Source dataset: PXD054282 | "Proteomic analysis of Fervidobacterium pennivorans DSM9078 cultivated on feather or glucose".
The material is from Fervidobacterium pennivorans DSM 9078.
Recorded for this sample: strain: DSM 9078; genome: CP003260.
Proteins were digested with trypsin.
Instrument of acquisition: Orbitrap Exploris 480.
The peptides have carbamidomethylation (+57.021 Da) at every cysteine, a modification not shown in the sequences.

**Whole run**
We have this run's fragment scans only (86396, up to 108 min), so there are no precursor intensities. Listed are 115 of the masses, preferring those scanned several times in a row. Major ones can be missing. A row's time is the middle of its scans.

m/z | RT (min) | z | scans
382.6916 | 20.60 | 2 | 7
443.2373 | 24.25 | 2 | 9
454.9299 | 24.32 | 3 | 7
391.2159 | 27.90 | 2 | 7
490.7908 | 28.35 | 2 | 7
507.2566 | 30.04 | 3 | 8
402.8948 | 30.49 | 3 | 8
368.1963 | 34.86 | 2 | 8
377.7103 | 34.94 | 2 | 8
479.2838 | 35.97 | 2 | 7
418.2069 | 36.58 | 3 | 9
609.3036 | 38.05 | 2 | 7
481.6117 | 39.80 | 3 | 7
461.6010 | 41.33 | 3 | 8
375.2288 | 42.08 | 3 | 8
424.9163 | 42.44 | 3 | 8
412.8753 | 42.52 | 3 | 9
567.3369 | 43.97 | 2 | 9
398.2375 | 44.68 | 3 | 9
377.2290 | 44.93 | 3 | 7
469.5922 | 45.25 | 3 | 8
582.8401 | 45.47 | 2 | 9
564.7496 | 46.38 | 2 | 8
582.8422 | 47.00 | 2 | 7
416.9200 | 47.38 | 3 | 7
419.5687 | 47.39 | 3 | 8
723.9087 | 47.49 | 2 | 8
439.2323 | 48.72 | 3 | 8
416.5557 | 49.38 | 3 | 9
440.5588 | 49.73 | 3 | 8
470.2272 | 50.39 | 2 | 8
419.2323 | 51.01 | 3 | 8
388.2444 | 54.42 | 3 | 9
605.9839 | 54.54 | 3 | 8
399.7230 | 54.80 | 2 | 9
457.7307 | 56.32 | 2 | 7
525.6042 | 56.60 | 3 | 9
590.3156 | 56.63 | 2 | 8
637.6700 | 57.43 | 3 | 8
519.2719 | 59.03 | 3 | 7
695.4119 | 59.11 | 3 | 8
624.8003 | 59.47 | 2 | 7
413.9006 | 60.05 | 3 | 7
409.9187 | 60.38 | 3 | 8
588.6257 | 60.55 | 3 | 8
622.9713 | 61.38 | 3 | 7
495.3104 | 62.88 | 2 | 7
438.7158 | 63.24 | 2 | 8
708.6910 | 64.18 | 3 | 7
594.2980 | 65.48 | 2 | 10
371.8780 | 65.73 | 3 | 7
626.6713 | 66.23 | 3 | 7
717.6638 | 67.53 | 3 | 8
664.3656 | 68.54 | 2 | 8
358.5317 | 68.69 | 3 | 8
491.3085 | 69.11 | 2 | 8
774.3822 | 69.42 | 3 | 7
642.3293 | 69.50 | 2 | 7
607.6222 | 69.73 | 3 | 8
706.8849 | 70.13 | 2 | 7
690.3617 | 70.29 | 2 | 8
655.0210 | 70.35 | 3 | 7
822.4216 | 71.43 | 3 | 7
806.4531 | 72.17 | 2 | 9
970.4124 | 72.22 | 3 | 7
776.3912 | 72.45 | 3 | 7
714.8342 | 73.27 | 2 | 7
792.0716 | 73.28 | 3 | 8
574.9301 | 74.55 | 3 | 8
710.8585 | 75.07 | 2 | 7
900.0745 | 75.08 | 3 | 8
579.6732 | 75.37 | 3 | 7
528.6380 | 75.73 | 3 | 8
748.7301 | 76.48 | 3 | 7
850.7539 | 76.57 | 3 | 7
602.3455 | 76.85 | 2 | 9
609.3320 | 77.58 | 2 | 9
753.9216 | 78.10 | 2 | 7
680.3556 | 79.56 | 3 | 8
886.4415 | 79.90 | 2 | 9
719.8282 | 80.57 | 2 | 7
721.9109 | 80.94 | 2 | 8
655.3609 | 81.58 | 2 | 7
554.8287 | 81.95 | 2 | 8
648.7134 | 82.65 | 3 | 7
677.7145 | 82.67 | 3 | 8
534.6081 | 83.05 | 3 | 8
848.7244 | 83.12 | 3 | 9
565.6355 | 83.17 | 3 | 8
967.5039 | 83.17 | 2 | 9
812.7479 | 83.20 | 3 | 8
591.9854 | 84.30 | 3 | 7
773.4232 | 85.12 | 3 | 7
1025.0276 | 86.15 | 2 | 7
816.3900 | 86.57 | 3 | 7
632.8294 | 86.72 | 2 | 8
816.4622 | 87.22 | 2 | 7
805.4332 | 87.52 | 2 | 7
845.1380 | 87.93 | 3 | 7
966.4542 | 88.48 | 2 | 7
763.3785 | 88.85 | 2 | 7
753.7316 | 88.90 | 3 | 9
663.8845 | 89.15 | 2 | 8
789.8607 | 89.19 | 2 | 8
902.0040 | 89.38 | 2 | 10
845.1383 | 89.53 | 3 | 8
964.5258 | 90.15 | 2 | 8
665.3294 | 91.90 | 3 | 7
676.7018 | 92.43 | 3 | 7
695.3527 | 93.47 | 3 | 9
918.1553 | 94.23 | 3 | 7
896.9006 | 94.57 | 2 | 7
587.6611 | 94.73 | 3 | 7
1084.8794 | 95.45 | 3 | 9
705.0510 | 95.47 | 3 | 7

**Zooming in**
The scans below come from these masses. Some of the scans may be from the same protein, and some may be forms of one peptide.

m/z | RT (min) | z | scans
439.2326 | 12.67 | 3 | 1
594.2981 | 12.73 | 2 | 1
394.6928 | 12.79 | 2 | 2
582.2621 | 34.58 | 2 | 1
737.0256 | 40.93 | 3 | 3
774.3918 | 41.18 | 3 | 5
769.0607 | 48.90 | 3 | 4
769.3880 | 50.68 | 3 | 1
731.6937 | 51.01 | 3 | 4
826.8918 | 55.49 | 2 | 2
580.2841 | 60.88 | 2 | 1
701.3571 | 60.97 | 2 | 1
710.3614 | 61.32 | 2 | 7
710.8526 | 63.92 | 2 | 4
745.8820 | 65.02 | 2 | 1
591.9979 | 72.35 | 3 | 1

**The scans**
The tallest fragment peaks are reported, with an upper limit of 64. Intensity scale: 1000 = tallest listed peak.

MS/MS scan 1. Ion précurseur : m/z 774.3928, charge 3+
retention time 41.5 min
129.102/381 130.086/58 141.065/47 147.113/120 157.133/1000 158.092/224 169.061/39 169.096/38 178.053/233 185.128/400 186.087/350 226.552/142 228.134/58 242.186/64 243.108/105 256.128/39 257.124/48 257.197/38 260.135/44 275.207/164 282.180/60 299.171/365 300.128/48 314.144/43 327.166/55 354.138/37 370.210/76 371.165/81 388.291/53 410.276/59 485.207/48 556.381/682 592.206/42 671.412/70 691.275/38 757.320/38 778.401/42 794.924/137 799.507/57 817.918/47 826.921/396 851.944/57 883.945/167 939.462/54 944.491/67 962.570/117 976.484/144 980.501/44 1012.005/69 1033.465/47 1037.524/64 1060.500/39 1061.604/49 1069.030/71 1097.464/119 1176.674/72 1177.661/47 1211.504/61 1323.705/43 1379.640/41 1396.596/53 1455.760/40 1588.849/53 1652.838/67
Interpreted peaks: 157.133 a2; 556.381 y5; 185.128 b2; 826.921 y14^2; 129.102 y1-18; 299.171 b3; 186.087 int(NA); 158.092 int(NA-28); 883.945 y15^2; 275.207 y2; 976.484 y17^2; 794.924 y14-64^2; 147.113 y1; 962.570 y8; 243.108 int(QN); 371.165 int(NAGQ); 370.210 b4; 1176.674 y10; 1069.030 y19^2; 671.412 y6; 1012.005 y18^2; 1652.838 y14; 944.491 y17-64^2; 242.186 int(LK); 282.180 int(PAL); 410.276 int(PALK); 130.086 y1-17; 228.134 int(IN); 851.944 y15-64^2; 799.507 y7; 939.462 y16-17^2; 1588.849 y14-64; 388.291 y3; 257.124 int(AGQ); 300.128 int(GQN); 817.918 y14-18^2; 1323.705 y11; 778.401 y13^2; 1060.500 y19-17^2; 257.197 y2-18; 169.096 int(PA); 691.275 int(PTMM[Oxidation]DV)
Peptide call: AINAGQNPTMM[Oxidation]DVYKDPALKK
Estimated confidence: 0.90
Close rivals: AINAGQNPTM[Oxidation]MDVYKDPALKK (0.05)
The peaks do not settle the modification site.

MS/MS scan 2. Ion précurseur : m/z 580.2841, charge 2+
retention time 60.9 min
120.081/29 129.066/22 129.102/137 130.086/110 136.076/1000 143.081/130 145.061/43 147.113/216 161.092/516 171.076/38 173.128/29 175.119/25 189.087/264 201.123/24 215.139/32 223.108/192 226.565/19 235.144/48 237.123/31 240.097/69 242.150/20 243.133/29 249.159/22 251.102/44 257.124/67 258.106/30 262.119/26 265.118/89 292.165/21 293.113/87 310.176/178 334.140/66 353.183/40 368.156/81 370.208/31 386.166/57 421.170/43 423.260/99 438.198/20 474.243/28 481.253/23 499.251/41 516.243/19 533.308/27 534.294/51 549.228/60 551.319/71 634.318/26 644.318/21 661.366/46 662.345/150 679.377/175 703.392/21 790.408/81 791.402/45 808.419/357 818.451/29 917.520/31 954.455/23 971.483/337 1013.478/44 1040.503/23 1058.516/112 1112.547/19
Interpreted peaks: 136.076 immonium Y; 161.092 a2; 808.419 y6; 971.483 y7; 189.087 b2; 147.113 y1; 223.108 int(SY-28); 310.176 y2; 679.377 y5; 662.345 y5-17; 129.102 y1-18; 1058.516 y8; 130.086 y1-17; 423.260 y3; 265.118 int(YE-28); 293.113 int(YE); 368.156 int(EQQ-18); 790.408 y6-18; 551.319 y4; 240.097 int(EQ-18); 257.124 int(QQ); 334.140 b3-18; 549.228 int(YEQQ); 386.166 int(EQQ); 534.294 y4-17; 251.102 int(SY); 421.170 int(YEQ); 499.251 int(EQQL); 171.076 b2-18; 370.208 int(QQL); 258.106 int(EQ); 533.308 y4-18; 1040.503 y8-18; 954.455 y7-17; 292.165 y2-18; 242.150 int(QL)
Peptide call: TSYEQQLYK
Estimated confidence: 0.99

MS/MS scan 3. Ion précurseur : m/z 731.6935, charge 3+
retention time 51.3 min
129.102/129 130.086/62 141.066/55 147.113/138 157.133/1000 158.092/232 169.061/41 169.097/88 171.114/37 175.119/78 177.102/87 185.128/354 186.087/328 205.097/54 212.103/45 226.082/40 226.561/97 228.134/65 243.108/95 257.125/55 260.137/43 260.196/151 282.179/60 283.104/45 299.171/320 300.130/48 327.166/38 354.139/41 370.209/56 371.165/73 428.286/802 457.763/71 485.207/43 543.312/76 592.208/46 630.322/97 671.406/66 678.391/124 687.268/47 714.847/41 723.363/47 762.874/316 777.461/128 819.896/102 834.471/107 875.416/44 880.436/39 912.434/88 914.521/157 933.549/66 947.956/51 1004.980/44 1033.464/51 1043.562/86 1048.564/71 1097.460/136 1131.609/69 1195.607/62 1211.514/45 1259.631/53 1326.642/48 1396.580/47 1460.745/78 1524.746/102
Compared with scan 1, the neutral mass is about 128.10 Da lighter. Shared peaks include scan 1's b2, b3, b4 and y1. Shifted by that mass: that scan's y3 to 260.196 (y2 here), y5 to 428.286 (y4 here), y6 to 543.312 (y5 here), y7 to 671.406 (y6 here), y8 to 834.471 (y7 here).
Interpreted peaks: 157.133 a2; 428.286 y4; 185.128 b2; 186.087 int(NA); 299.171 b3; 762.874 y13^2; 158.092 int(NA-28); 260.196 y2; 147.113 y1; 129.102 y1-18; 834.471 y7; 819.896 y14^2; 1524.746 y13; 243.108 int(QN); 169.097 int(PA); 912.434 y16^2; 1460.745 y13-64; 543.312 y5; 371.165 int(NAGQ); 1048.564 y9; 1131.609 y10-64; 933.549 y8; 671.406 y6; 228.134 int(IN); 130.086 y1-17; 1195.607 y10; 282.179 int(PAL); 370.209 b4; 257.125 int(AGQ); 947.956 y17^2; 300.130 int(GQN); 1326.642 y11; 592.208 int(PTMM[Oxidation]D); 212.103 int(NP); 875.416 y15-17^2; 1004.980 y18^2; 880.436 y16-64^2
Peptide call: AINAGQNPTMM[Oxidation]DVYKDPALK
Estimated confidence: 0.90
Close rivals: AINAGQNPTM[Oxidation]MDVYKDPALK (0.05)
The peaks do not settle the modification site.

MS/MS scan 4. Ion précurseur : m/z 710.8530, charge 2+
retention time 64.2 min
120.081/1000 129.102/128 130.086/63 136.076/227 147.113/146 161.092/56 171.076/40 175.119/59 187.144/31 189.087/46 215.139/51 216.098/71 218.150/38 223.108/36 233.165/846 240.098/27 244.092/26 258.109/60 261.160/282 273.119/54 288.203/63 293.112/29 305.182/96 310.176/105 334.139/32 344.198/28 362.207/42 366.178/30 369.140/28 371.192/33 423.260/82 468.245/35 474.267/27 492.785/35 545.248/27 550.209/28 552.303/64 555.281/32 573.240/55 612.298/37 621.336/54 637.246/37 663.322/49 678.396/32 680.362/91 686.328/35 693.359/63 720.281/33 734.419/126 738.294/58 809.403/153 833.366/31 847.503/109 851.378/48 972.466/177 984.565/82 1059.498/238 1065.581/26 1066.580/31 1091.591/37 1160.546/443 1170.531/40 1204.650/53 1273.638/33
Compared with scan 2, this peptide measures about 261.14 Da heavier. Shared peaks include that scan's y1, y2 and y3.
Interpreted peaks: 120.081 immonium F; 233.165 a2; 1160.546 y9; 261.160 b2; 1059.498 y8; 136.076 immonium Y; 972.466 y7; 809.403 y6; 147.113 y1; 129.102 y1-18; 310.176 y2; 680.362 y5; 423.260 y3; 552.303 y4; 130.086 y1-17; 258.109 int(EQ); 161.092 int(TS-28); 215.139 int(LT); 189.087 int(TS); 362.207 b3; 171.076 int(TS-18); 612.298 b5; 371.192 int(QQ[Deamidated]L); 1273.638 y10; 187.144 int(LT-28); 293.112 int(YE); 344.198 b3-18; 240.098 int(EQ-18)
Peptide call: FLTSYEQQ[Deamidated]LYK
Estimated confidence: 0.98

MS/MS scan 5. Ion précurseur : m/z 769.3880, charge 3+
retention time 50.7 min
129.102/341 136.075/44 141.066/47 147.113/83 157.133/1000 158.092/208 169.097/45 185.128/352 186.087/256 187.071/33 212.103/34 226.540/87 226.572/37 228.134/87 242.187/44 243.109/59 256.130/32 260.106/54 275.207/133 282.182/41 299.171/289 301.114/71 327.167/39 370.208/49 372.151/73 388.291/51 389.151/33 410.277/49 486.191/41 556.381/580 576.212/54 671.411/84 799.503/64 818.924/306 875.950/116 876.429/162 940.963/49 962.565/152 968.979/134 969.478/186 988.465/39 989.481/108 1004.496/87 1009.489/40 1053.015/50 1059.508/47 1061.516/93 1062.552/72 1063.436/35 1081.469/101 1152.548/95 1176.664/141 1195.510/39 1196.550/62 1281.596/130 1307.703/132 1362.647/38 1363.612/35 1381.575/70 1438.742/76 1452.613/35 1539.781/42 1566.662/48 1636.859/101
Relative to scan 1, this peptide measures about 15.01 Da lighter. The peaks in common include that scan's y1, y2, y3, y5, y6, y7, y8 and y10. Moved by the same mass, divided by the ion's charge: that scan's y17^2 to 968.979, y18^2 to 1004.496, y19^2 to 1061.516.
Interpreted peaks: 157.133 a2; 556.381 y5; 185.128 b2; 129.102 y1-18; 818.924 y14^2; 299.171 b3; 186.087 int(NA); 158.092 int(NA-28); 969.478 y17^2 isotope; 962.565 y8; 1176.664 y10; 968.979 y17^2; 275.207 y2; 1307.703 y11; 875.950 y15^2; 1061.516 y19^2; 228.134 int(IN); 1004.496 y18^2; 671.411 y6; 147.113 y1; 1438.742 y12; 372.151 int(NAGQ[Deamidated]); 301.114 int(GQ[Deamidated]N); 799.503 y7; 243.109 int(NAG); 576.212 int(PTMMD); 388.291 y3; 1053.015 y19-17^2; 370.208 b4; 410.277 int(PALK); 169.097 int(PA); 242.187 int(LK); 136.075 immonium Y; 1539.781 y13; 282.182 int(PAL); 212.103 int(NP); 187.071 int(GQ[Deamidated])
Peptide call: AINAGQ[Deamidated]NPTMMDVYKDPALKK
Estimated confidence: 0.65
Close rivals: AINAGQN[Deamidated]PTMMDVYKDPALKK (0.30)
The peaks do not settle the modification site.

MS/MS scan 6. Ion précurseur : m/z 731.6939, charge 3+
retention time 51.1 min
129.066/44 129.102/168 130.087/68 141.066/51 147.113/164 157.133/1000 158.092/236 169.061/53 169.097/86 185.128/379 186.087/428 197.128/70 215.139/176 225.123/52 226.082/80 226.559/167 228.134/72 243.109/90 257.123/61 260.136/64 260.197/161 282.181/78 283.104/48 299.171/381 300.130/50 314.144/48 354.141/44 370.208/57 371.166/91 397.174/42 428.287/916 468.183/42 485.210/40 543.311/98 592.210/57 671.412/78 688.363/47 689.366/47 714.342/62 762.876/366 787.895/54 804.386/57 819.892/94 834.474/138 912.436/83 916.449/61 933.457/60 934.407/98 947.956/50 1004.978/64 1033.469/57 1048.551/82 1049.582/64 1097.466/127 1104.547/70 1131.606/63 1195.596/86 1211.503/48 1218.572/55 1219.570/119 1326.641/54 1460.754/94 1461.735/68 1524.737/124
The same precursor as scan 3 and at about the same time. Recurring here: scan 3's y10, y11, y13, y13^2, y14^2, y16^2, y17^2 and y18^2.
Interpreted peaks: 157.133 a2; 428.287 y4; 186.087 int(NA); 299.171 b3; 185.128 b2; 762.876 y13^2; 158.092 int(NA-28); 129.102 y1-18; 147.113 y1; 260.197 y2; 834.474 y7; 1524.737 y13; 543.311 y5; 819.892 y14^2; 371.166 int(NAGQ); 243.109 int(QN); 169.097 int(PA); 1195.596 y10; 912.436 y16^2; 671.412 y6; 282.181 int(PAL); 228.134 int(IN); 130.087 y1-17; 1004.978 y18^2; 1131.606 y10-64; 714.342 y12^2; 257.123 int(AGQ); 370.208 b4; 592.210 int(PTMM[Oxidation]D); 1326.641 y11; 787.895 y14-64^2; 947.956 y17^2; 300.130 int(GQN); 129.066 int(AG)
Peptide call: AINAGQNPTMM[Oxidation]DVYKDPALK
Estimated confidence: 0.90
Close rivals: AINAGQNPTM[Oxidation]MDVYKDPALK (0.05)
The peaks do not settle the modification site.

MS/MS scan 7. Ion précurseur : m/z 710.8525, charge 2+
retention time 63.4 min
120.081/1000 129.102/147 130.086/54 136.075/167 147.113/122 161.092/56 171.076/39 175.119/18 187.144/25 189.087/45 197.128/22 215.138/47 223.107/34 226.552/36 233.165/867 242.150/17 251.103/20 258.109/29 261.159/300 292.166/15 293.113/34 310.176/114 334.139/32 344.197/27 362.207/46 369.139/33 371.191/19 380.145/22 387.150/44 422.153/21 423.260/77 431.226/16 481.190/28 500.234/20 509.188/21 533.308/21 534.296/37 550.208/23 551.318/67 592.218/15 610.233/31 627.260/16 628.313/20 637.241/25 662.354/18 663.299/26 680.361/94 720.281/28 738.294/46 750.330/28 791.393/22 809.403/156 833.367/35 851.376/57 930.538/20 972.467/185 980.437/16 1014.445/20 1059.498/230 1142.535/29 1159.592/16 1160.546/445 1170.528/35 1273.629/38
The same precursor as scan 4. A modification may sit on another residue here, which would move the fragments between the two sites. Shared peaks include scan 4's y2, y3, y5, y6, y7, y8, y9 and y10.
Interpreted peaks: 120.081 immonium F; 233.165 a2; 1160.546 y9; 261.159 b2; 1059.498 y8; 972.467 y7; 136.075 immonium Y; 809.403 y6; 129.102 y1-18; 147.113 y1; 310.176 y2; 680.361 y5; 423.260 y3; 551.318 y4; 161.092 int(TS-28); 130.086 y1-17; 215.138 int(LT); 362.207 b3; 189.087 int(TS); 387.150 int(EQ[Deamidated]Q); 171.076 int(TS-18); 1273.629 y10; 534.296 y4-17; 223.107 int(SY-28); 293.113 int(YE); 369.139 int(EQ[Deamidated]Q-18); 258.109 int(Q[Deamidated]Q); 1142.535 y9-18; 481.190 int(TSYE); 344.197 b3-18; 187.144 int(LT-28); 791.393 y6-18; 380.145 int(SYE); 197.128 int(LT-18); 533.308 y4-18; 509.188 int(SYEQ[Deamidated]); 422.153 int(YEQ[Deamidated]); 251.103 int(SY); 500.234 int(EQ[Deamidated]QL); 628.313 y10-18^2; 371.191 int(Q[Deamidated]QL); 242.150 int(QL); 431.226 b4-18; 980.437 b8-18; 292.166 y2-18
Peptide call: FLTSYEQ[Deamidated]QLYK
Estimated confidence: 0.99

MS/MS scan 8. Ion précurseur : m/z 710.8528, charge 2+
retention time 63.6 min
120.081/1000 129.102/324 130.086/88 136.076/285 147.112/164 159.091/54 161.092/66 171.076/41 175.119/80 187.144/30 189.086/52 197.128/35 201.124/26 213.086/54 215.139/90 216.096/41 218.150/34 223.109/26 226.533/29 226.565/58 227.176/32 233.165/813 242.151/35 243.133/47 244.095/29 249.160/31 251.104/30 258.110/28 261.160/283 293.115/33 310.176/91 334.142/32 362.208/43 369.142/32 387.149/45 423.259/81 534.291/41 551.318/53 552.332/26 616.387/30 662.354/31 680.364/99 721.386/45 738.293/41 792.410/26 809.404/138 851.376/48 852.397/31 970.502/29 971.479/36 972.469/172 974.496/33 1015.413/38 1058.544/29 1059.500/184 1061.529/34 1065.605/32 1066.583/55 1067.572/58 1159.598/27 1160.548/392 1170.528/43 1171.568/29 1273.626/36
Same precursor as scan 4. A modification may sit on another residue here, which would move the fragments between the two sites. Recurring here: that scan's y2, y3, y5, y6, y7, y8, y9 and y10.
Interpreted peaks: 120.081 immonium F; 233.165 a2; 1160.548 y9; 129.102 y1-18; 136.076 immonium Y; 261.160 b2; 1059.500 y8; 972.469 y7; 147.112 y1; 809.404 y6; 680.364 y5; 310.176 y2; 215.139 int(LT); 130.086 y1-17; 423.259 y3; 161.092 int(TS-28); 551.318 y4; 189.086 int(TS); 387.149 int(EQ[Deamidated]Q); 362.208 b3; 534.291 y4-17; 171.076 int(TS-18); 1273.626 y10; 197.128 int(LT-18); 242.151 int(QL); 293.115 int(YE); 369.142 int(EQ[Deamidated]Q-18); 251.104 int(SY); 187.144 int(LT-28); 258.110 int(Q[Deamidated]Q); 223.109 int(SY-28)
Peptide call: FLTSYEQ[Deamidated]QLYK
Estimated confidence: 0.98

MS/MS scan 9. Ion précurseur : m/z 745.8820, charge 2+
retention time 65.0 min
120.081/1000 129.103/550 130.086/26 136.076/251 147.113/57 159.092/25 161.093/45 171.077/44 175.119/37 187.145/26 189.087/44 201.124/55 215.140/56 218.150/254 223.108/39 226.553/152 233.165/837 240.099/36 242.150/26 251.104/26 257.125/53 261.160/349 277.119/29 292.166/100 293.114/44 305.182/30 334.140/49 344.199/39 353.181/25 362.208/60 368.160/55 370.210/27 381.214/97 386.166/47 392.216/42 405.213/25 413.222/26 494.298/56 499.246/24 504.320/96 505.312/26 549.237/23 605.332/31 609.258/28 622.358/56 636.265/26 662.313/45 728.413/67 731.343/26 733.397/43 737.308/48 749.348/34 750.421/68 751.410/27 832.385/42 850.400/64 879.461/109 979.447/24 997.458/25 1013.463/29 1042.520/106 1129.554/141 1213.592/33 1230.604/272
Compared with scan 4, this peptide measures about 70.06 Da heavier. Recurring here: that scan's b2 and b3. Shifted by that mass: scan 4's y4 to 622.358 (y5 here), y5 to 750.421 (y6 here), y6 to 879.461 (y7 here), y7 to 1042.520 (y8 here), y8 to 1129.554 (y9 here).
Interpreted peaks: 120.081 immonium F; 233.165 a2; 261.160 b2; 1230.604 y10; 218.150 y2; 136.076 immonium Y; 1129.554 y9; 879.461 y7; 1042.520 y8; 292.166 int(YK); 381.214 y3; 750.421 y6; 362.208 b3; 494.298 y4; 215.140 int(LT); 622.358 y5; 201.124 y2-17; 368.160 int(EQQ-18); 257.125 int(QQ); 386.166 int(EQQ); 161.093 int(TS-28); 189.087 int(TS); 171.077 int(TS-18); 293.114 int(YE); 733.397 y6-17; 223.108 int(SY-28); 344.199 b3-18; 605.332 y5-17; 370.210 int(QQL); 242.150 int(QL); 187.145 int(LT-28); 251.104 int(SY); 405.213 int(QLY); 997.458 b8; 979.447 b8-18
Peptide call: FLTSYEQQLYKA
Estimated confidence: 0.99

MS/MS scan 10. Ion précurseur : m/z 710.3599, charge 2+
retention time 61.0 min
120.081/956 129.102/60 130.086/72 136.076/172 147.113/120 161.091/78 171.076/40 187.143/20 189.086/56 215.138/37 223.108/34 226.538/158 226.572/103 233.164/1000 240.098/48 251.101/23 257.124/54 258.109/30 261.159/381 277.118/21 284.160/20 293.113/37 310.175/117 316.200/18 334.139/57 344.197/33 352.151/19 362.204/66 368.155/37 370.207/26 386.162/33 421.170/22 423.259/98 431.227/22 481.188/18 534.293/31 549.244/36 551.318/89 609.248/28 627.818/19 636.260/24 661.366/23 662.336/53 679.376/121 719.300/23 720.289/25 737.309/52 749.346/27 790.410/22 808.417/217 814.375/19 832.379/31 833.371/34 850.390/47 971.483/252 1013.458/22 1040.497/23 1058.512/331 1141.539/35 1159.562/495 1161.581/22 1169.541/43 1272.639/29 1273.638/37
Against scan 7, the neutral mass is about 0.99 Da lighter. The peaks in common include scan 7's b2, b3, y1, y2, y3 and y4. Shifted by that mass: scan 7's y5 to 679.376, y6 to 808.417, y7 to 971.483, y8 to 1058.512, y9 to 1159.562.
Interpreted peaks: 233.164 a2; 120.081 immonium F; 1159.562 y9; 261.159 b2; 1058.512 y8; 971.483 y7; 808.417 y6; 136.076 immonium Y; 679.376 y5; 147.113 y1; 310.175 y2; 423.259 y3; 551.318 y4; 161.091 int(TS-28); 130.086 y1-17; 362.204 b3; 129.102 y1-18; 334.139 int(TSY-18); 189.086 int(TS); 257.124 int(QQ); 240.098 int(EQ-18); 171.076 int(TS-18); 1273.638 y10 isotope; 215.138 int(LT); 293.113 int(YE); 223.108 int(SY-28); 344.197 b3-18; 534.293 y4-17; 258.109 int(EQ); 1272.639 y10; 370.207 int(QQL); 1040.497 y8-18; 251.101 int(SY); 421.170 int(YEQ); 790.410 y6-18; 431.227 b4-18; 187.143 int(LT-28); 627.818 y10-18^2; 352.151 int(TSY); 481.188 int(TSYE)
Peptide call: FLTSYEQQLYK
Estimated confidence: 0.99

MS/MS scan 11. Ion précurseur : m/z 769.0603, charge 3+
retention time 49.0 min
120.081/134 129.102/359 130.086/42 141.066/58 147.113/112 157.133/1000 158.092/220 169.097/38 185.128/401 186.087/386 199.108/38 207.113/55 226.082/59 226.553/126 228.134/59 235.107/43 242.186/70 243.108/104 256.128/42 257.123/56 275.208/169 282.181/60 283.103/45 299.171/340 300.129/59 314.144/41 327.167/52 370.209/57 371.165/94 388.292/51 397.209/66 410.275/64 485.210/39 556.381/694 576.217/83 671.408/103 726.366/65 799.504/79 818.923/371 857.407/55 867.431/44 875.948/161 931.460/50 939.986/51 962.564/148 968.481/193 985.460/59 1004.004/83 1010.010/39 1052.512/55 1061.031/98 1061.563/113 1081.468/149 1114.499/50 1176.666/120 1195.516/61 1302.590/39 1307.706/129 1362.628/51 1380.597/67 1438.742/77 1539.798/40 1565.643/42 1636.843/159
Compared with scan 1, this peptide measures about 16.00 Da lighter. Shared peaks include that scan's y1, y2, y3, y5, y6, y7, y8 and y10. Moved by the same mass, divided by the ion's charge: scan 1's y11 to 1307.706, y14 to 1636.843, y14^2 to 818.923, y15^2 to 875.948, y17^2 to 968.481.
Interpreted peaks: 157.133 a2; 556.381 y5; 185.128 b2; 186.087 int(NA); 818.923 y14^2; 129.102 y1-18; 299.171 b3; 158.092 int(NA-28); 968.481 y17^2; 275.208 y2; 875.948 y15^2; 1636.843 y14; 962.564 y8; 1307.706 y11; 1176.666 y10; 147.113 y1; 243.108 int(QN); 671.408 y6; 1061.031 y19^2; 371.165 int(NAGQ); 1004.004 y18^2; 576.217 int(PTMMD); 799.504 y7; 1438.742 y12; 242.186 int(LK); 397.209 int(DPAL); 410.275 int(PALK); 282.181 int(PAL); 228.134 int(IN); 300.129 int(GQN); 370.209 b4; 257.123 int(AGQ); 1052.512 y19-17^2; 388.292 y3; 931.460 y16-17^2; 867.431 b9; 130.086 y1-17; 1539.798 y13; 169.097 int(PA); 199.108 int(PT)
Peptide call: AINAGQNPTMMDVYKDPALKK
Estimated confidence: 0.99

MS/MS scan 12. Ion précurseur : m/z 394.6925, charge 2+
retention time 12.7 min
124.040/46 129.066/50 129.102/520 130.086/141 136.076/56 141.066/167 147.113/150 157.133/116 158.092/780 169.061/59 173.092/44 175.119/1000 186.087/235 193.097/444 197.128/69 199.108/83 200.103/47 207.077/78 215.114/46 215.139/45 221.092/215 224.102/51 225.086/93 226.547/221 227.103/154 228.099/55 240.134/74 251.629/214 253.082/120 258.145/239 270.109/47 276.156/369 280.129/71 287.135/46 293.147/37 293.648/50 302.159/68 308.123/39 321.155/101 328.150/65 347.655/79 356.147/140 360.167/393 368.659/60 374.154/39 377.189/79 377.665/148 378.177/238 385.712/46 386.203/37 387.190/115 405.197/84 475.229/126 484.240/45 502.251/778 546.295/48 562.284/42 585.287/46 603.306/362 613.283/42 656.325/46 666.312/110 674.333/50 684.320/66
Interpreted peaks: 158.092 a2; 502.251 y4; 129.102 y1-18; 276.156 y2; 258.145 y2-18; 186.087 b2; 251.629 y4^2; 147.113 y1; 130.086 y1-17; 356.147 int(PEE); 387.190 y3-18; 405.197 y3; 328.150 int(TPE); 169.061 b2-17; 674.333 y6; 270.109 b3-17; 656.325 y6-18; 585.287 y5-18; 287.135 b3; 484.240 y4-18; 293.147 y5-18^2
Peptide call: NATPEEK
Estimated confidence: 0.99

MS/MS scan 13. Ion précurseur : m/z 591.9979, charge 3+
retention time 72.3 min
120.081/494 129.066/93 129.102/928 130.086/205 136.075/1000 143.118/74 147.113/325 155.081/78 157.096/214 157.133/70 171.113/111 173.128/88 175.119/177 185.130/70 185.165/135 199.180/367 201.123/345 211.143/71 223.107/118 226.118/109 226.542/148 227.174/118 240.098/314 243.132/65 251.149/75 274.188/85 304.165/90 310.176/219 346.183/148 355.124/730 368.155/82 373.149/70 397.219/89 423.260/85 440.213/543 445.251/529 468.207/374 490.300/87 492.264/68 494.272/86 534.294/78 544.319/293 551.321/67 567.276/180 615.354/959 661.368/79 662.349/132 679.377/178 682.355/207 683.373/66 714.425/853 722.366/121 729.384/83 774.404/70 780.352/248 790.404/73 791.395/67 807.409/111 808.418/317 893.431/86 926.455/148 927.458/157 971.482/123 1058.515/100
Relative to scan 10, the neutral mass is about 354.27 Da heavier. The peaks in common include scan 10's y1, y2, y3, y4, y5, y6, y7 and y8.
Interpreted peaks: 136.075 immonium Y; 129.102 y1-18; 120.081 immonium F; 199.180 a2; 147.113 y1; 808.418 y6; 310.176 y2; 130.086 y1-17; 679.377 y5; 662.349 y5-17; 971.482 y7; 227.174 b2; 1058.515 y8; 490.300 int(KFLT); 423.260 y3; 534.294 y4-17; 790.404 y6-18; 774.404 y12^2; 551.321 y4; 791.395 y6-17
Peptide call: LIKFLTSYEQQLYK
Estimated confidence: 0.99

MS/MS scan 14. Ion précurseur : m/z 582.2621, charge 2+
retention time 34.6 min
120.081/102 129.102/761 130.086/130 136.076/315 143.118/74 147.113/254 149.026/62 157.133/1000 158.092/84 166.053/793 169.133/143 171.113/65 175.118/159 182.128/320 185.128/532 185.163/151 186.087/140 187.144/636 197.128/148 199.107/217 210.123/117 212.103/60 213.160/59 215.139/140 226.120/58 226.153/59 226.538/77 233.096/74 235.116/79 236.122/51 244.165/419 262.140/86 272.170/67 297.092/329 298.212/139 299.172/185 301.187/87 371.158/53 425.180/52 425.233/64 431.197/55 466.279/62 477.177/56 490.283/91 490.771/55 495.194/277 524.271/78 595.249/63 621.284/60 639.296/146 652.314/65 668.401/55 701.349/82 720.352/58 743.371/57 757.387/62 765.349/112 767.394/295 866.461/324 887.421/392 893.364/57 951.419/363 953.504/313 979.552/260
Relative to scan 3, the neutral mass is about 1029.55 Da lighter. The peaks in common include scan 3's b2 and b3. Shifted by that mass: scan 3's y10 to 166.053 (y1 here), y11 to 297.092 (y2 here), y13 to 495.194 (y4 here).
Interpreted peaks: 157.133 a2; 166.053 y1; 185.128 b2; 297.092 y2; 495.194 y4; 299.172 b3; 233.096 y2-64; 431.197 y4-64
Peptide call: AINAGQNPTMM[Oxidation]
Estimated confidence: 0.98

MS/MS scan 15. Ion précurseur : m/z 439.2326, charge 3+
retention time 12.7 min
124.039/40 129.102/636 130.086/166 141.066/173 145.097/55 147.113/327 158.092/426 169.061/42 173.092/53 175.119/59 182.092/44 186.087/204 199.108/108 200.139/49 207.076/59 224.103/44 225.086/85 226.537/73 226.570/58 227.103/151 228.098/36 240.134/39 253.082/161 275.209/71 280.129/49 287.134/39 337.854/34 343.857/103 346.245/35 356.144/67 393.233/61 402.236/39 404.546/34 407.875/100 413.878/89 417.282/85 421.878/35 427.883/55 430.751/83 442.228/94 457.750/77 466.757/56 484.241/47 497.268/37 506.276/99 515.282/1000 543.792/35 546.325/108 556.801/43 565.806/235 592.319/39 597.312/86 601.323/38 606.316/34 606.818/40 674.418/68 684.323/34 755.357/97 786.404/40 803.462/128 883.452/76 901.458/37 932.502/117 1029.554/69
Against scan 12, the neutral mass is about 527.31 Da heavier. Shared peaks include that scan's b2, b3 and y1. Moved by the same mass, divided by the ion's charge: scan 12's y2 to 803.462 (y7 here), y3 to 932.502 (y8 here), y4 to 1029.554 (y9 here), y4^2 to 515.282 (y9^2 here).
Interpreted peaks: 515.282 y9^2; 129.102 y1-18; 158.092 a2; 147.113 y1; 565.806 y10^2; 186.087 b2; 130.086 y1-17; 227.103 int(PE); 803.462 y7; 932.502 y8; 199.108 int(TP); 546.325 y5; 343.857 y9^3; 506.276 y9-18^2; 417.282 y4; 457.750 y8-18^2; 275.209 y2; 1029.554 y9; 674.418 y6; 356.144 int(PEE); 393.233 y7-18^2; 466.757 y8^2; 145.097 int(AT-28); 173.092 int(AT); 200.139 int(AK); 484.241 int(PEEK); 556.801 y10-18^2; 169.061 b2-17; 592.319 y11-18^2; 287.134 b3; 402.236 y7^2; 601.323 y11^2; 346.245 y3; 684.323 int(PEEKEA)
Peptide call: NATPEEKEAAKK
Estimated confidence: 0.99

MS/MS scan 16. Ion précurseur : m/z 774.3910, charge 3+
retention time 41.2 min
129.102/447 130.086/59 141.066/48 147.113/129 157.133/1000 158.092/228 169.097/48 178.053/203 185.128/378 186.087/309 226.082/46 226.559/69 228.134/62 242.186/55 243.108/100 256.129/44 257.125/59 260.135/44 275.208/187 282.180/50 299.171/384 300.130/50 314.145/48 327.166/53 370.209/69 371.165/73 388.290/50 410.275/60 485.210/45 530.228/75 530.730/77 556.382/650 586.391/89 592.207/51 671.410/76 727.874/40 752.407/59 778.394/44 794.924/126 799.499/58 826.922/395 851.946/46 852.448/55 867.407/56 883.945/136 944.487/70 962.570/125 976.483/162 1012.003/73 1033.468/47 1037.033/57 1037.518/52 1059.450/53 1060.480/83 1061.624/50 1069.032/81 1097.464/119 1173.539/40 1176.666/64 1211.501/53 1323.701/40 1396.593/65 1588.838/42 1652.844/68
The same precursor as scan 1 and at about the same time. Recurring here: scan 1's y11, y13^2, y14, y14^2, y15^2, y17^2, y18^2 and y19^2.
Interpreted peaks: 157.133 a2; 556.382 y5; 129.102 y1-18; 826.922 y14^2; 299.171 b3; 185.128 b2; 186.087 int(NA); 158.092 int(NA-28); 275.208 y2; 976.483 y17^2; 883.945 y15^2; 147.113 y1; 794.924 y14-64^2; 962.570 y8; 243.108 int(QN); 1069.032 y19^2; 671.410 y6; 1012.003 y18^2; 371.165 int(NAGQ); 944.487 y17-64^2; 370.209 b4; 1652.844 y14; 1176.666 y10; 228.134 int(IN); 410.275 int(PALK); 130.086 y1-17; 257.125 int(AGQ); 799.499 y7; 242.186 int(LK); 852.448 y15-64^2 isotope; 592.207 int(PTMM[Oxidation]D); 282.180 int(PAL); 300.130 int(GQN); 1061.624 y9; 388.290 y3; 169.097 int(PA); 851.946 y15-64^2; 778.394 y13^2; 1588.838 y14-64; 1323.701 y11; 727.874 y12^2
Peptide call: AINAGQNPTMM[Oxidation]DVYKDPALKK
Estimated confidence: 0.90
Close rivals: AINAGQNPTM[Oxidation]MDVYKDPALKK (0.05)
The peaks do not settle the modification site.

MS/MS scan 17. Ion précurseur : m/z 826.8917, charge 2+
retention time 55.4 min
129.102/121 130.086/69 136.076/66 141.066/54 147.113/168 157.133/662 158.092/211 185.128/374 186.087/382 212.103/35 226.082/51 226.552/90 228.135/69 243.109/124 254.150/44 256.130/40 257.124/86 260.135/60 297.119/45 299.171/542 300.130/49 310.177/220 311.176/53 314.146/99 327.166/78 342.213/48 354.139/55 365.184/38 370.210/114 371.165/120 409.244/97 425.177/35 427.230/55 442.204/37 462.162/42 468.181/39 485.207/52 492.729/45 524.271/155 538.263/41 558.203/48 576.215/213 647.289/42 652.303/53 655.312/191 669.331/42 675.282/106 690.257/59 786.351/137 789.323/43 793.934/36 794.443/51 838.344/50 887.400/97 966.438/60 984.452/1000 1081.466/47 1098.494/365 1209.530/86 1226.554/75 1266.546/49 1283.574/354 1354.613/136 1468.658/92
Relative to scan 11, the neutral mass is about 652.39 Da lighter. Shared peaks include scan 11's b2, b3, b4 and y1. Shifted by that mass: that scan's y8 to 310.177 (y2 here), y10 to 524.271 (y4 here), y11 to 655.312 (y5 here), y12 to 786.351 (y6 here), y13 to 887.400 (y7 here).
Interpreted peaks: 984.452 y8; 157.133 a2; 299.171 b3; 186.087 int(NA); 185.128 b2; 1098.494 y9; 1283.574 y11; 310.177 y2; 576.215 int(PTMMD); 158.092 int(NA-28); 655.312 y5; 147.113 y1; 524.271 y4; 786.351 y6; 1354.613 y12; 243.109 int(QN); 129.102 y1-18; 371.165 int(NAGQ); 370.210 b4; 675.282 int(PTMMDV); 887.400 y7; 409.244 y3; 1468.658 y13; 257.124 int(AGQ); 1209.530 y10-17; 1226.554 y10; 130.086 y1-17; 228.135 int(IN); 136.076 immonium Y; 966.438 y8-18; 427.230 b5; 652.303 b7-17; 1266.546 y11-17; 300.130 int(GQN); 342.213 a4; 1081.466 y9-17; 492.729 y8^2; 669.331 b7; 538.263 b6-17; 212.103 int(NP)
Peptide call: AINAGQNPTMMDVYK
Estimated confidence: 0.99

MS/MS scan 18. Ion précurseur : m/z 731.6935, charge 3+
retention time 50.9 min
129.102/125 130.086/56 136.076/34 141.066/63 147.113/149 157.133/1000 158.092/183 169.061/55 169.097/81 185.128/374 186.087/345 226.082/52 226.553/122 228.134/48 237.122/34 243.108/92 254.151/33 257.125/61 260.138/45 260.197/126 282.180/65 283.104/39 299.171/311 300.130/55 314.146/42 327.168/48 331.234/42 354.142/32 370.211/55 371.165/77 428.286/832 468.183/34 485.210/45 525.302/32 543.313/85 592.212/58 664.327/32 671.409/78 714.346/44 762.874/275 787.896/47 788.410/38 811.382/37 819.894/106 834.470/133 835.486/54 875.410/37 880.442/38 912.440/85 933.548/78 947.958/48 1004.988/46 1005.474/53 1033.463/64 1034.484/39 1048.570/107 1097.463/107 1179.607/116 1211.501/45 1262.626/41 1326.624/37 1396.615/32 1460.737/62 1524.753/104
Same precursor as scan 3 and at about the same time. A modification may sit on another residue here, which would move the fragments between the two sites. The peaks in common include that scan's y7, y8, y9, y13, y13^2, y14^2, y16^2 and y17^2.
Interpreted peaks: 157.133 a2; 428.286 y4; 185.128 b2; 186.087 int(NA); 299.171 b3; 762.874 y13^2; 158.092 int(NA-28); 147.113 y1; 834.470 y7; 260.197 y2; 129.102 y1-18; 1179.607 y10; 1048.570 y9; 819.894 y14^2; 1524.753 y13; 243.108 int(QN); 543.313 y5; 912.440 y16^2; 169.097 int(PA); 671.409 y6; 933.548 y8; 371.165 int(NAGQ); 282.180 int(PAL); 1460.737 y13-64; 257.125 int(AGQ); 592.212 int(PTM[Oxidation]MD); 130.086 y1-17; 370.211 b4; 300.130 int(GQN); 947.958 y17^2; 228.134 int(IN); 787.896 y14-64^2; 714.346 y12^2; 331.234 y3; 880.442 y16-64^2; 875.410 y15-17^2; 811.382 y14-17^2; 136.076 immonium Y; 525.302 y5-18
Peptide call: AINAGQNPTM[Oxidation]MDVYKDPALK
Estimated confidence: 0.95

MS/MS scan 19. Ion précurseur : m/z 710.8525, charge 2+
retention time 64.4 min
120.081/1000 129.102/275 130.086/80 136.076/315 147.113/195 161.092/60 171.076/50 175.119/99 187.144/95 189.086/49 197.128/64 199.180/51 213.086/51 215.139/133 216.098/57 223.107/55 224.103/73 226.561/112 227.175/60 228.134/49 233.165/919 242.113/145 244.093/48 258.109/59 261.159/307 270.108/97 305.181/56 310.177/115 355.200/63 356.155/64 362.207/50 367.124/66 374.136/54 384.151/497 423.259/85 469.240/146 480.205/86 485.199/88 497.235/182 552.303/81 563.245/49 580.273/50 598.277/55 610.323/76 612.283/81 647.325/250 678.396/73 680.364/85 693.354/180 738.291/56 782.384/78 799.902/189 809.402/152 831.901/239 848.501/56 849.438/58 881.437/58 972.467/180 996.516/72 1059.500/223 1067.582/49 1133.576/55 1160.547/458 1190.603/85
The same precursor as scan 7. A modification may sit on another residue here, which would move the fragments between the two sites. Recurring here: scan 7's y1, y2, y3, y5, y6, y7, y8 and y9.
Interpreted peaks: 120.081 immonium F; 233.165 a2; 1160.547 y9; 136.076 immonium Y; 261.159 b2; 129.102 y1-18; 1059.500 y8; 147.113 y1; 972.467 y7; 809.402 y6; 215.139 int(LT); 310.177 y2; 187.144 int(LT-28); 423.259 y3; 680.364 y5; 552.303 y4; 130.086 y1-17; 197.128 int(LT-18); 161.092 int(TS-28); 258.109 int(EQ); 171.076 int(TS-18); 362.207 b3; 189.086 int(TS)
Peptide call: FLTSYEQQ[Deamidated]LYK
Estimated confidence: 0.90
Close rivals: FLTSYEQ[Deamidated]QLYK (0.05)
The peaks do not settle the modification site.

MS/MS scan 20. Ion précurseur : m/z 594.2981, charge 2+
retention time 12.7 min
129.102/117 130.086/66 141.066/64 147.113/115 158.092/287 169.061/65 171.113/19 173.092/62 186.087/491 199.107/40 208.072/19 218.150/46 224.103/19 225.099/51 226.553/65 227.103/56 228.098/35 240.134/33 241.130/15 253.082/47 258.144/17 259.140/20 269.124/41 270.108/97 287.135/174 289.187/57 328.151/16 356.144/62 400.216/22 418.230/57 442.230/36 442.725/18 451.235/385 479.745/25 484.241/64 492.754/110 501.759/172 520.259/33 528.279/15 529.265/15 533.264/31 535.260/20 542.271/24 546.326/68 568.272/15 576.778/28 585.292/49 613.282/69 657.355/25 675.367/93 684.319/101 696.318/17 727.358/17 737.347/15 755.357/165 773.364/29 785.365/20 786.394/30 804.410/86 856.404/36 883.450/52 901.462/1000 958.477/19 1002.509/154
Relative to scan 15, this peptide measures about 128.09 Da lighter. Recurring here: that scan's b2, b3 and y1. Shifted by that mass: scan 15's y3 to 218.150 (y2 here), y4 to 289.187 (y3 here), y5 to 418.230 (y4 here), y6 to 546.326 (y5 here), y7 to 675.367 (y6 here).
Interpreted peaks: 901.462 y8; 186.087 b2; 451.235 y8^2; 158.092 a2; 287.135 b3; 501.759 y9^2; 1002.509 y9; 129.102 y1-18; 147.113 y1; 492.754 y9-18^2; 684.319 int(PEEKEA); 270.108 b3-17; 675.367 y6; 804.410 y7; 613.282 int(PEEKE); 546.326 y5; 130.086 y1-17; 169.061 b2-17; 484.241 int(PEEK); 173.092 int(AT); 356.144 int(PEE); 289.187 y3; 418.230 y4; 227.103 int(PE); 883.450 y8-18; 585.292 precursor-18^2; 218.150 y2; 269.124 b3-18; 199.107 int(TP); 442.230 y8-18^2; 240.134 int(EK-18); 786.394 y7-18; 657.355 y6-18; 400.216 y4-18; 259.140 a3; 171.113 int(TP-28); 442.725 y8-17^2; 258.144 int(EK); 328.151 int(TPE)
Peptide call: NATPEEKEAAK
Estimated confidence: 0.99

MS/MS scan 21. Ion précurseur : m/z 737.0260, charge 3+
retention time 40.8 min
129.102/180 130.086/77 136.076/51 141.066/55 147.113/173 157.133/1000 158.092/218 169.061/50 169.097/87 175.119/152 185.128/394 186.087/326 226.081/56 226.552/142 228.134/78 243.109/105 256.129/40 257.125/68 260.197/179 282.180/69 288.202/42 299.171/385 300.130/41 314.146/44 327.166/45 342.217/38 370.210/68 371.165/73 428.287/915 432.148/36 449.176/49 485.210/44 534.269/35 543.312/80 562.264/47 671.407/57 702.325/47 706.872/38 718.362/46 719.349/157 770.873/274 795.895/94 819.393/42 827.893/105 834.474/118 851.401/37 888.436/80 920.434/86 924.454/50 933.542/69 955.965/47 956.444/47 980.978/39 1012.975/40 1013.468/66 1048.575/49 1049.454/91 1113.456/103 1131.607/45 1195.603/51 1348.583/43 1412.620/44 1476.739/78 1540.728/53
Relative to scan 6, this peptide measures about 16.00 Da heavier. Shared peaks include that scan's b4, y1, y2, y4, y5, y6, y7 and y10. Shifted by that mass, divided by the ion's charge: that scan's y13 to 1540.728, y13^2 to 770.873, y14^2 to 827.893, y16^2 to 920.434, y18^2 to 1012.975.
Interpreted peaks: 157.133 a2; 428.287 y4; 185.128 b2; 299.171 b3; 186.087 int(NA); 770.873 y13^2; 158.092 int(NA-28); 129.102 y1-18; 260.197 y2; 147.113 y1; 834.474 y7; 243.109 int(QN); 827.893 y14^2; 795.895 y14-64^2; 169.097 int(PA); 920.434 y16^2; 543.312 y5; 888.436 y16-64^2; 1476.739 y13-64; 228.134 int(IN); 130.086 y1-17; 371.165 int(NAGQ); 282.180 int(PAL); 933.542 y8; 370.210 b4; 257.125 int(AGQ); 1013.468 y18^2 isotope; 671.407 y6; 1540.728 y13; 136.076 immonium Y; 1195.603 y10; 1048.575 y9; 1131.607 y10-64; 300.130 int(GQN); 1012.975 y18^2; 980.978 y18-64^2
Peptide call: AINAGQNPTM[Oxidation]M[Oxidation]DVYKDPALK
Estimated confidence: 0.99

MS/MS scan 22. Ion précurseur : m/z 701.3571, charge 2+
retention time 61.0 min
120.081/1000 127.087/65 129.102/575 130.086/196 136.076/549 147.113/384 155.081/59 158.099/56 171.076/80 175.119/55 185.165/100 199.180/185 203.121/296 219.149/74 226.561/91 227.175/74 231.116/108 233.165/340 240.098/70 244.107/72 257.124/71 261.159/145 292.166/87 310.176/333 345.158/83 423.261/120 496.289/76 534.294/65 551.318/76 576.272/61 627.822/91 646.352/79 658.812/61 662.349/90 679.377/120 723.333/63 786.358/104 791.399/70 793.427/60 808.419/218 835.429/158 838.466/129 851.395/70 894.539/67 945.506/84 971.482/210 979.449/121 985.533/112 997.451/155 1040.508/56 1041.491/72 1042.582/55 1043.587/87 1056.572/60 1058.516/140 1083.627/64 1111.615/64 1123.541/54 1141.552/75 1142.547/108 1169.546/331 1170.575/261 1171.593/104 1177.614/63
Against scan 10, this peptide measures about 18.01 Da lighter. Shared peaks include that scan's y1, y2, y3, y4, y5, y6, y7 and y8. Moved by the same mass: that scan's y9 to 1141.552.
Interpreted peaks: 120.081 immonium F; 129.102 y1-18; 136.076 immonium Y; 147.113 y1; 233.165 a2; 310.176 y2; 808.419 y6; 971.482 y7; 130.086 y1-17; 261.159 b2; 1058.516 y8; 979.449 b8; 679.377 y5; 423.261 y3; 627.822 y10^2; 662.349 y5-17; 292.166 y2-18; 171.076 int(T[Dehydrated]S); 551.318 y4; 1141.552 y9; 1041.491 y8-17; 257.124 int(QQ); 791.399 y6-17; 851.395 b7; 534.294 y4-17; 723.333 b6; 1040.508 y8-18; 1123.541 y9-18
Peptide call: FLT[Dehydrated]SYEQQLYK
Estimated confidence: 0.85

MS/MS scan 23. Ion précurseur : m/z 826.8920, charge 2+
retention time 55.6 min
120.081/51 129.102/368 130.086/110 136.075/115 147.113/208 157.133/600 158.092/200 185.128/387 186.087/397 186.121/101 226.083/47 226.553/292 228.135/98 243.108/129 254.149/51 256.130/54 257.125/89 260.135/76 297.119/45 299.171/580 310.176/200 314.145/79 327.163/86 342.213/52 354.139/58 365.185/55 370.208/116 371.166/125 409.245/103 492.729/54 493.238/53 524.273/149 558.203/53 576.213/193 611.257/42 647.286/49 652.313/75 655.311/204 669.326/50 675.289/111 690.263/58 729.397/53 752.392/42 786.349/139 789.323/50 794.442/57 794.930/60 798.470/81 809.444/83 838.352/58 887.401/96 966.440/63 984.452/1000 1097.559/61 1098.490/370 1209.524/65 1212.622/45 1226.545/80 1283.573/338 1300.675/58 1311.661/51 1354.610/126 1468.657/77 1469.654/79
Same precursor as scan 17 and at about the same time. Shared peaks include scan 17's y7, y8, y8^2, y9, y10, y11, y12 and y13.
Interpreted peaks: 984.452 y8; 157.133 a2; 299.171 b3; 186.087 int(NA); 185.128 b2; 1098.490 y9; 129.102 y1-18; 1283.573 y11; 147.113 y1; 655.311 y5; 158.092 int(NA-28); 310.176 y2; 576.213 int(PTMMD); 524.273 y4; 786.349 y6; 243.108 int(QN); 1354.610 y12; 371.166 int(NAGQ); 370.208 b4; 136.075 immonium Y; 130.086 y1-17; 409.245 y3; 228.135 int(IN); 887.401 y7; 257.125 int(AGQ); 1226.545 y10; 1469.654 y13 isotope; 1468.657 y13; 1209.524 y10-17; 966.440 y8-18; 492.729 y8^2; 342.213 a4; 669.326 b7
Peptide call: AINAGQNPTMMDVYK
Estimated confidence: 0.99

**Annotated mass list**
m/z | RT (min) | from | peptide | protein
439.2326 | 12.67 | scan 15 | NATPEEKEAAKK | Carbohydrate ABC transporter substrate-binding protein, CUT1 family (H9UAU9)
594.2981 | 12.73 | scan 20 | NATPEEKEAAK | Carbohydrate ABC transporter substrate-binding protein, CUT1 family (H9UAU9)
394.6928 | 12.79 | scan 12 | NATPEEK | Carbohydrate ABC transporter substrate-binding protein, CUT1 family (H9UAU9)
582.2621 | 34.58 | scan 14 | AINAGQNPTMM[Oxidation] | Carbohydrate ABC transporter substrate-binding protein, CUT1 family (H9UAU9)
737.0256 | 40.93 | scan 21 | AINAGQNPTM[Oxidation]M[Oxidation]DVYKDPALK | Carbohydrate ABC transporter substrate-binding protein, CUT1 family (H9UAU9)
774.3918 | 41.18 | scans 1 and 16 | AINAGQNPTMM[Oxidation]DVYKDPALKK (site uncertain) | Carbohydrate ABC transporter substrate-binding protein, CUT1 family (H9UAU9)
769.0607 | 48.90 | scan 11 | AINAGQNPTMMDVYKDPALKK | Carbohydrate ABC transporter substrate-binding protein, CUT1 family (H9UAU9)
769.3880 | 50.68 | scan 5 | AINAGQ[Deamidated]NPTMMDVYKDPALKK (site uncertain) | Carbohydrate ABC transporter substrate-binding protein, CUT1 family (H9UAU9)
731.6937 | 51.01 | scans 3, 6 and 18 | AINAGQNPTM[Oxidation]MDVYKDPALK | Carbohydrate ABC transporter substrate-binding protein, CUT1 family (H9UAU9)
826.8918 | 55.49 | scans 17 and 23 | AINAGQNPTMMDVYK | Carbohydrate ABC transporter substrate-binding protein, CUT1 family (H9UAU9)
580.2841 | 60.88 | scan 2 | TSYEQQLYK | Carbohydrate ABC transporter substrate-binding protein, CUT1 family (H9UAU9)
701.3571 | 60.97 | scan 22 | FLT[Dehydrated]SYEQQLYK | Carbohydrate ABC transporter substrate-binding protein, CUT1 family (H9UAU9)
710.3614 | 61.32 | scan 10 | FLTSYEQQLYK | Carbohydrate ABC transporter substrate-binding protein, CUT1 family (H9UAU9)
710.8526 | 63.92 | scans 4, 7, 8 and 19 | FLTSYEQ[Deamidated]QLYK | Carbohydrate ABC transporter substrate-binding protein, CUT1 family (H9UAU9)
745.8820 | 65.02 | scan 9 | FLTSYEQQLYKA | Carbohydrate ABC transporter substrate-binding protein, CUT1 family (H9UAU9)
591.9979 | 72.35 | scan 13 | LIKFLTSYEQQLYK | Carbohydrate ABC transporter substrate-binding protein, CUT1 family (H9UAU9)

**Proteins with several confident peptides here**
- Scans 1, 2, 3, 4, 5, 6, 7, 8, 9, 10, 11, 12, 13, 14, 15, 16, 17, 18, 19, 20, 21, 22 and 23: 11 peptides of Carbohydrate ABC transporter substrate-binding protein, CUT1 family (Ferpe_0504, H9UAU9). These scans cover residues 308-354 of its 416 residues.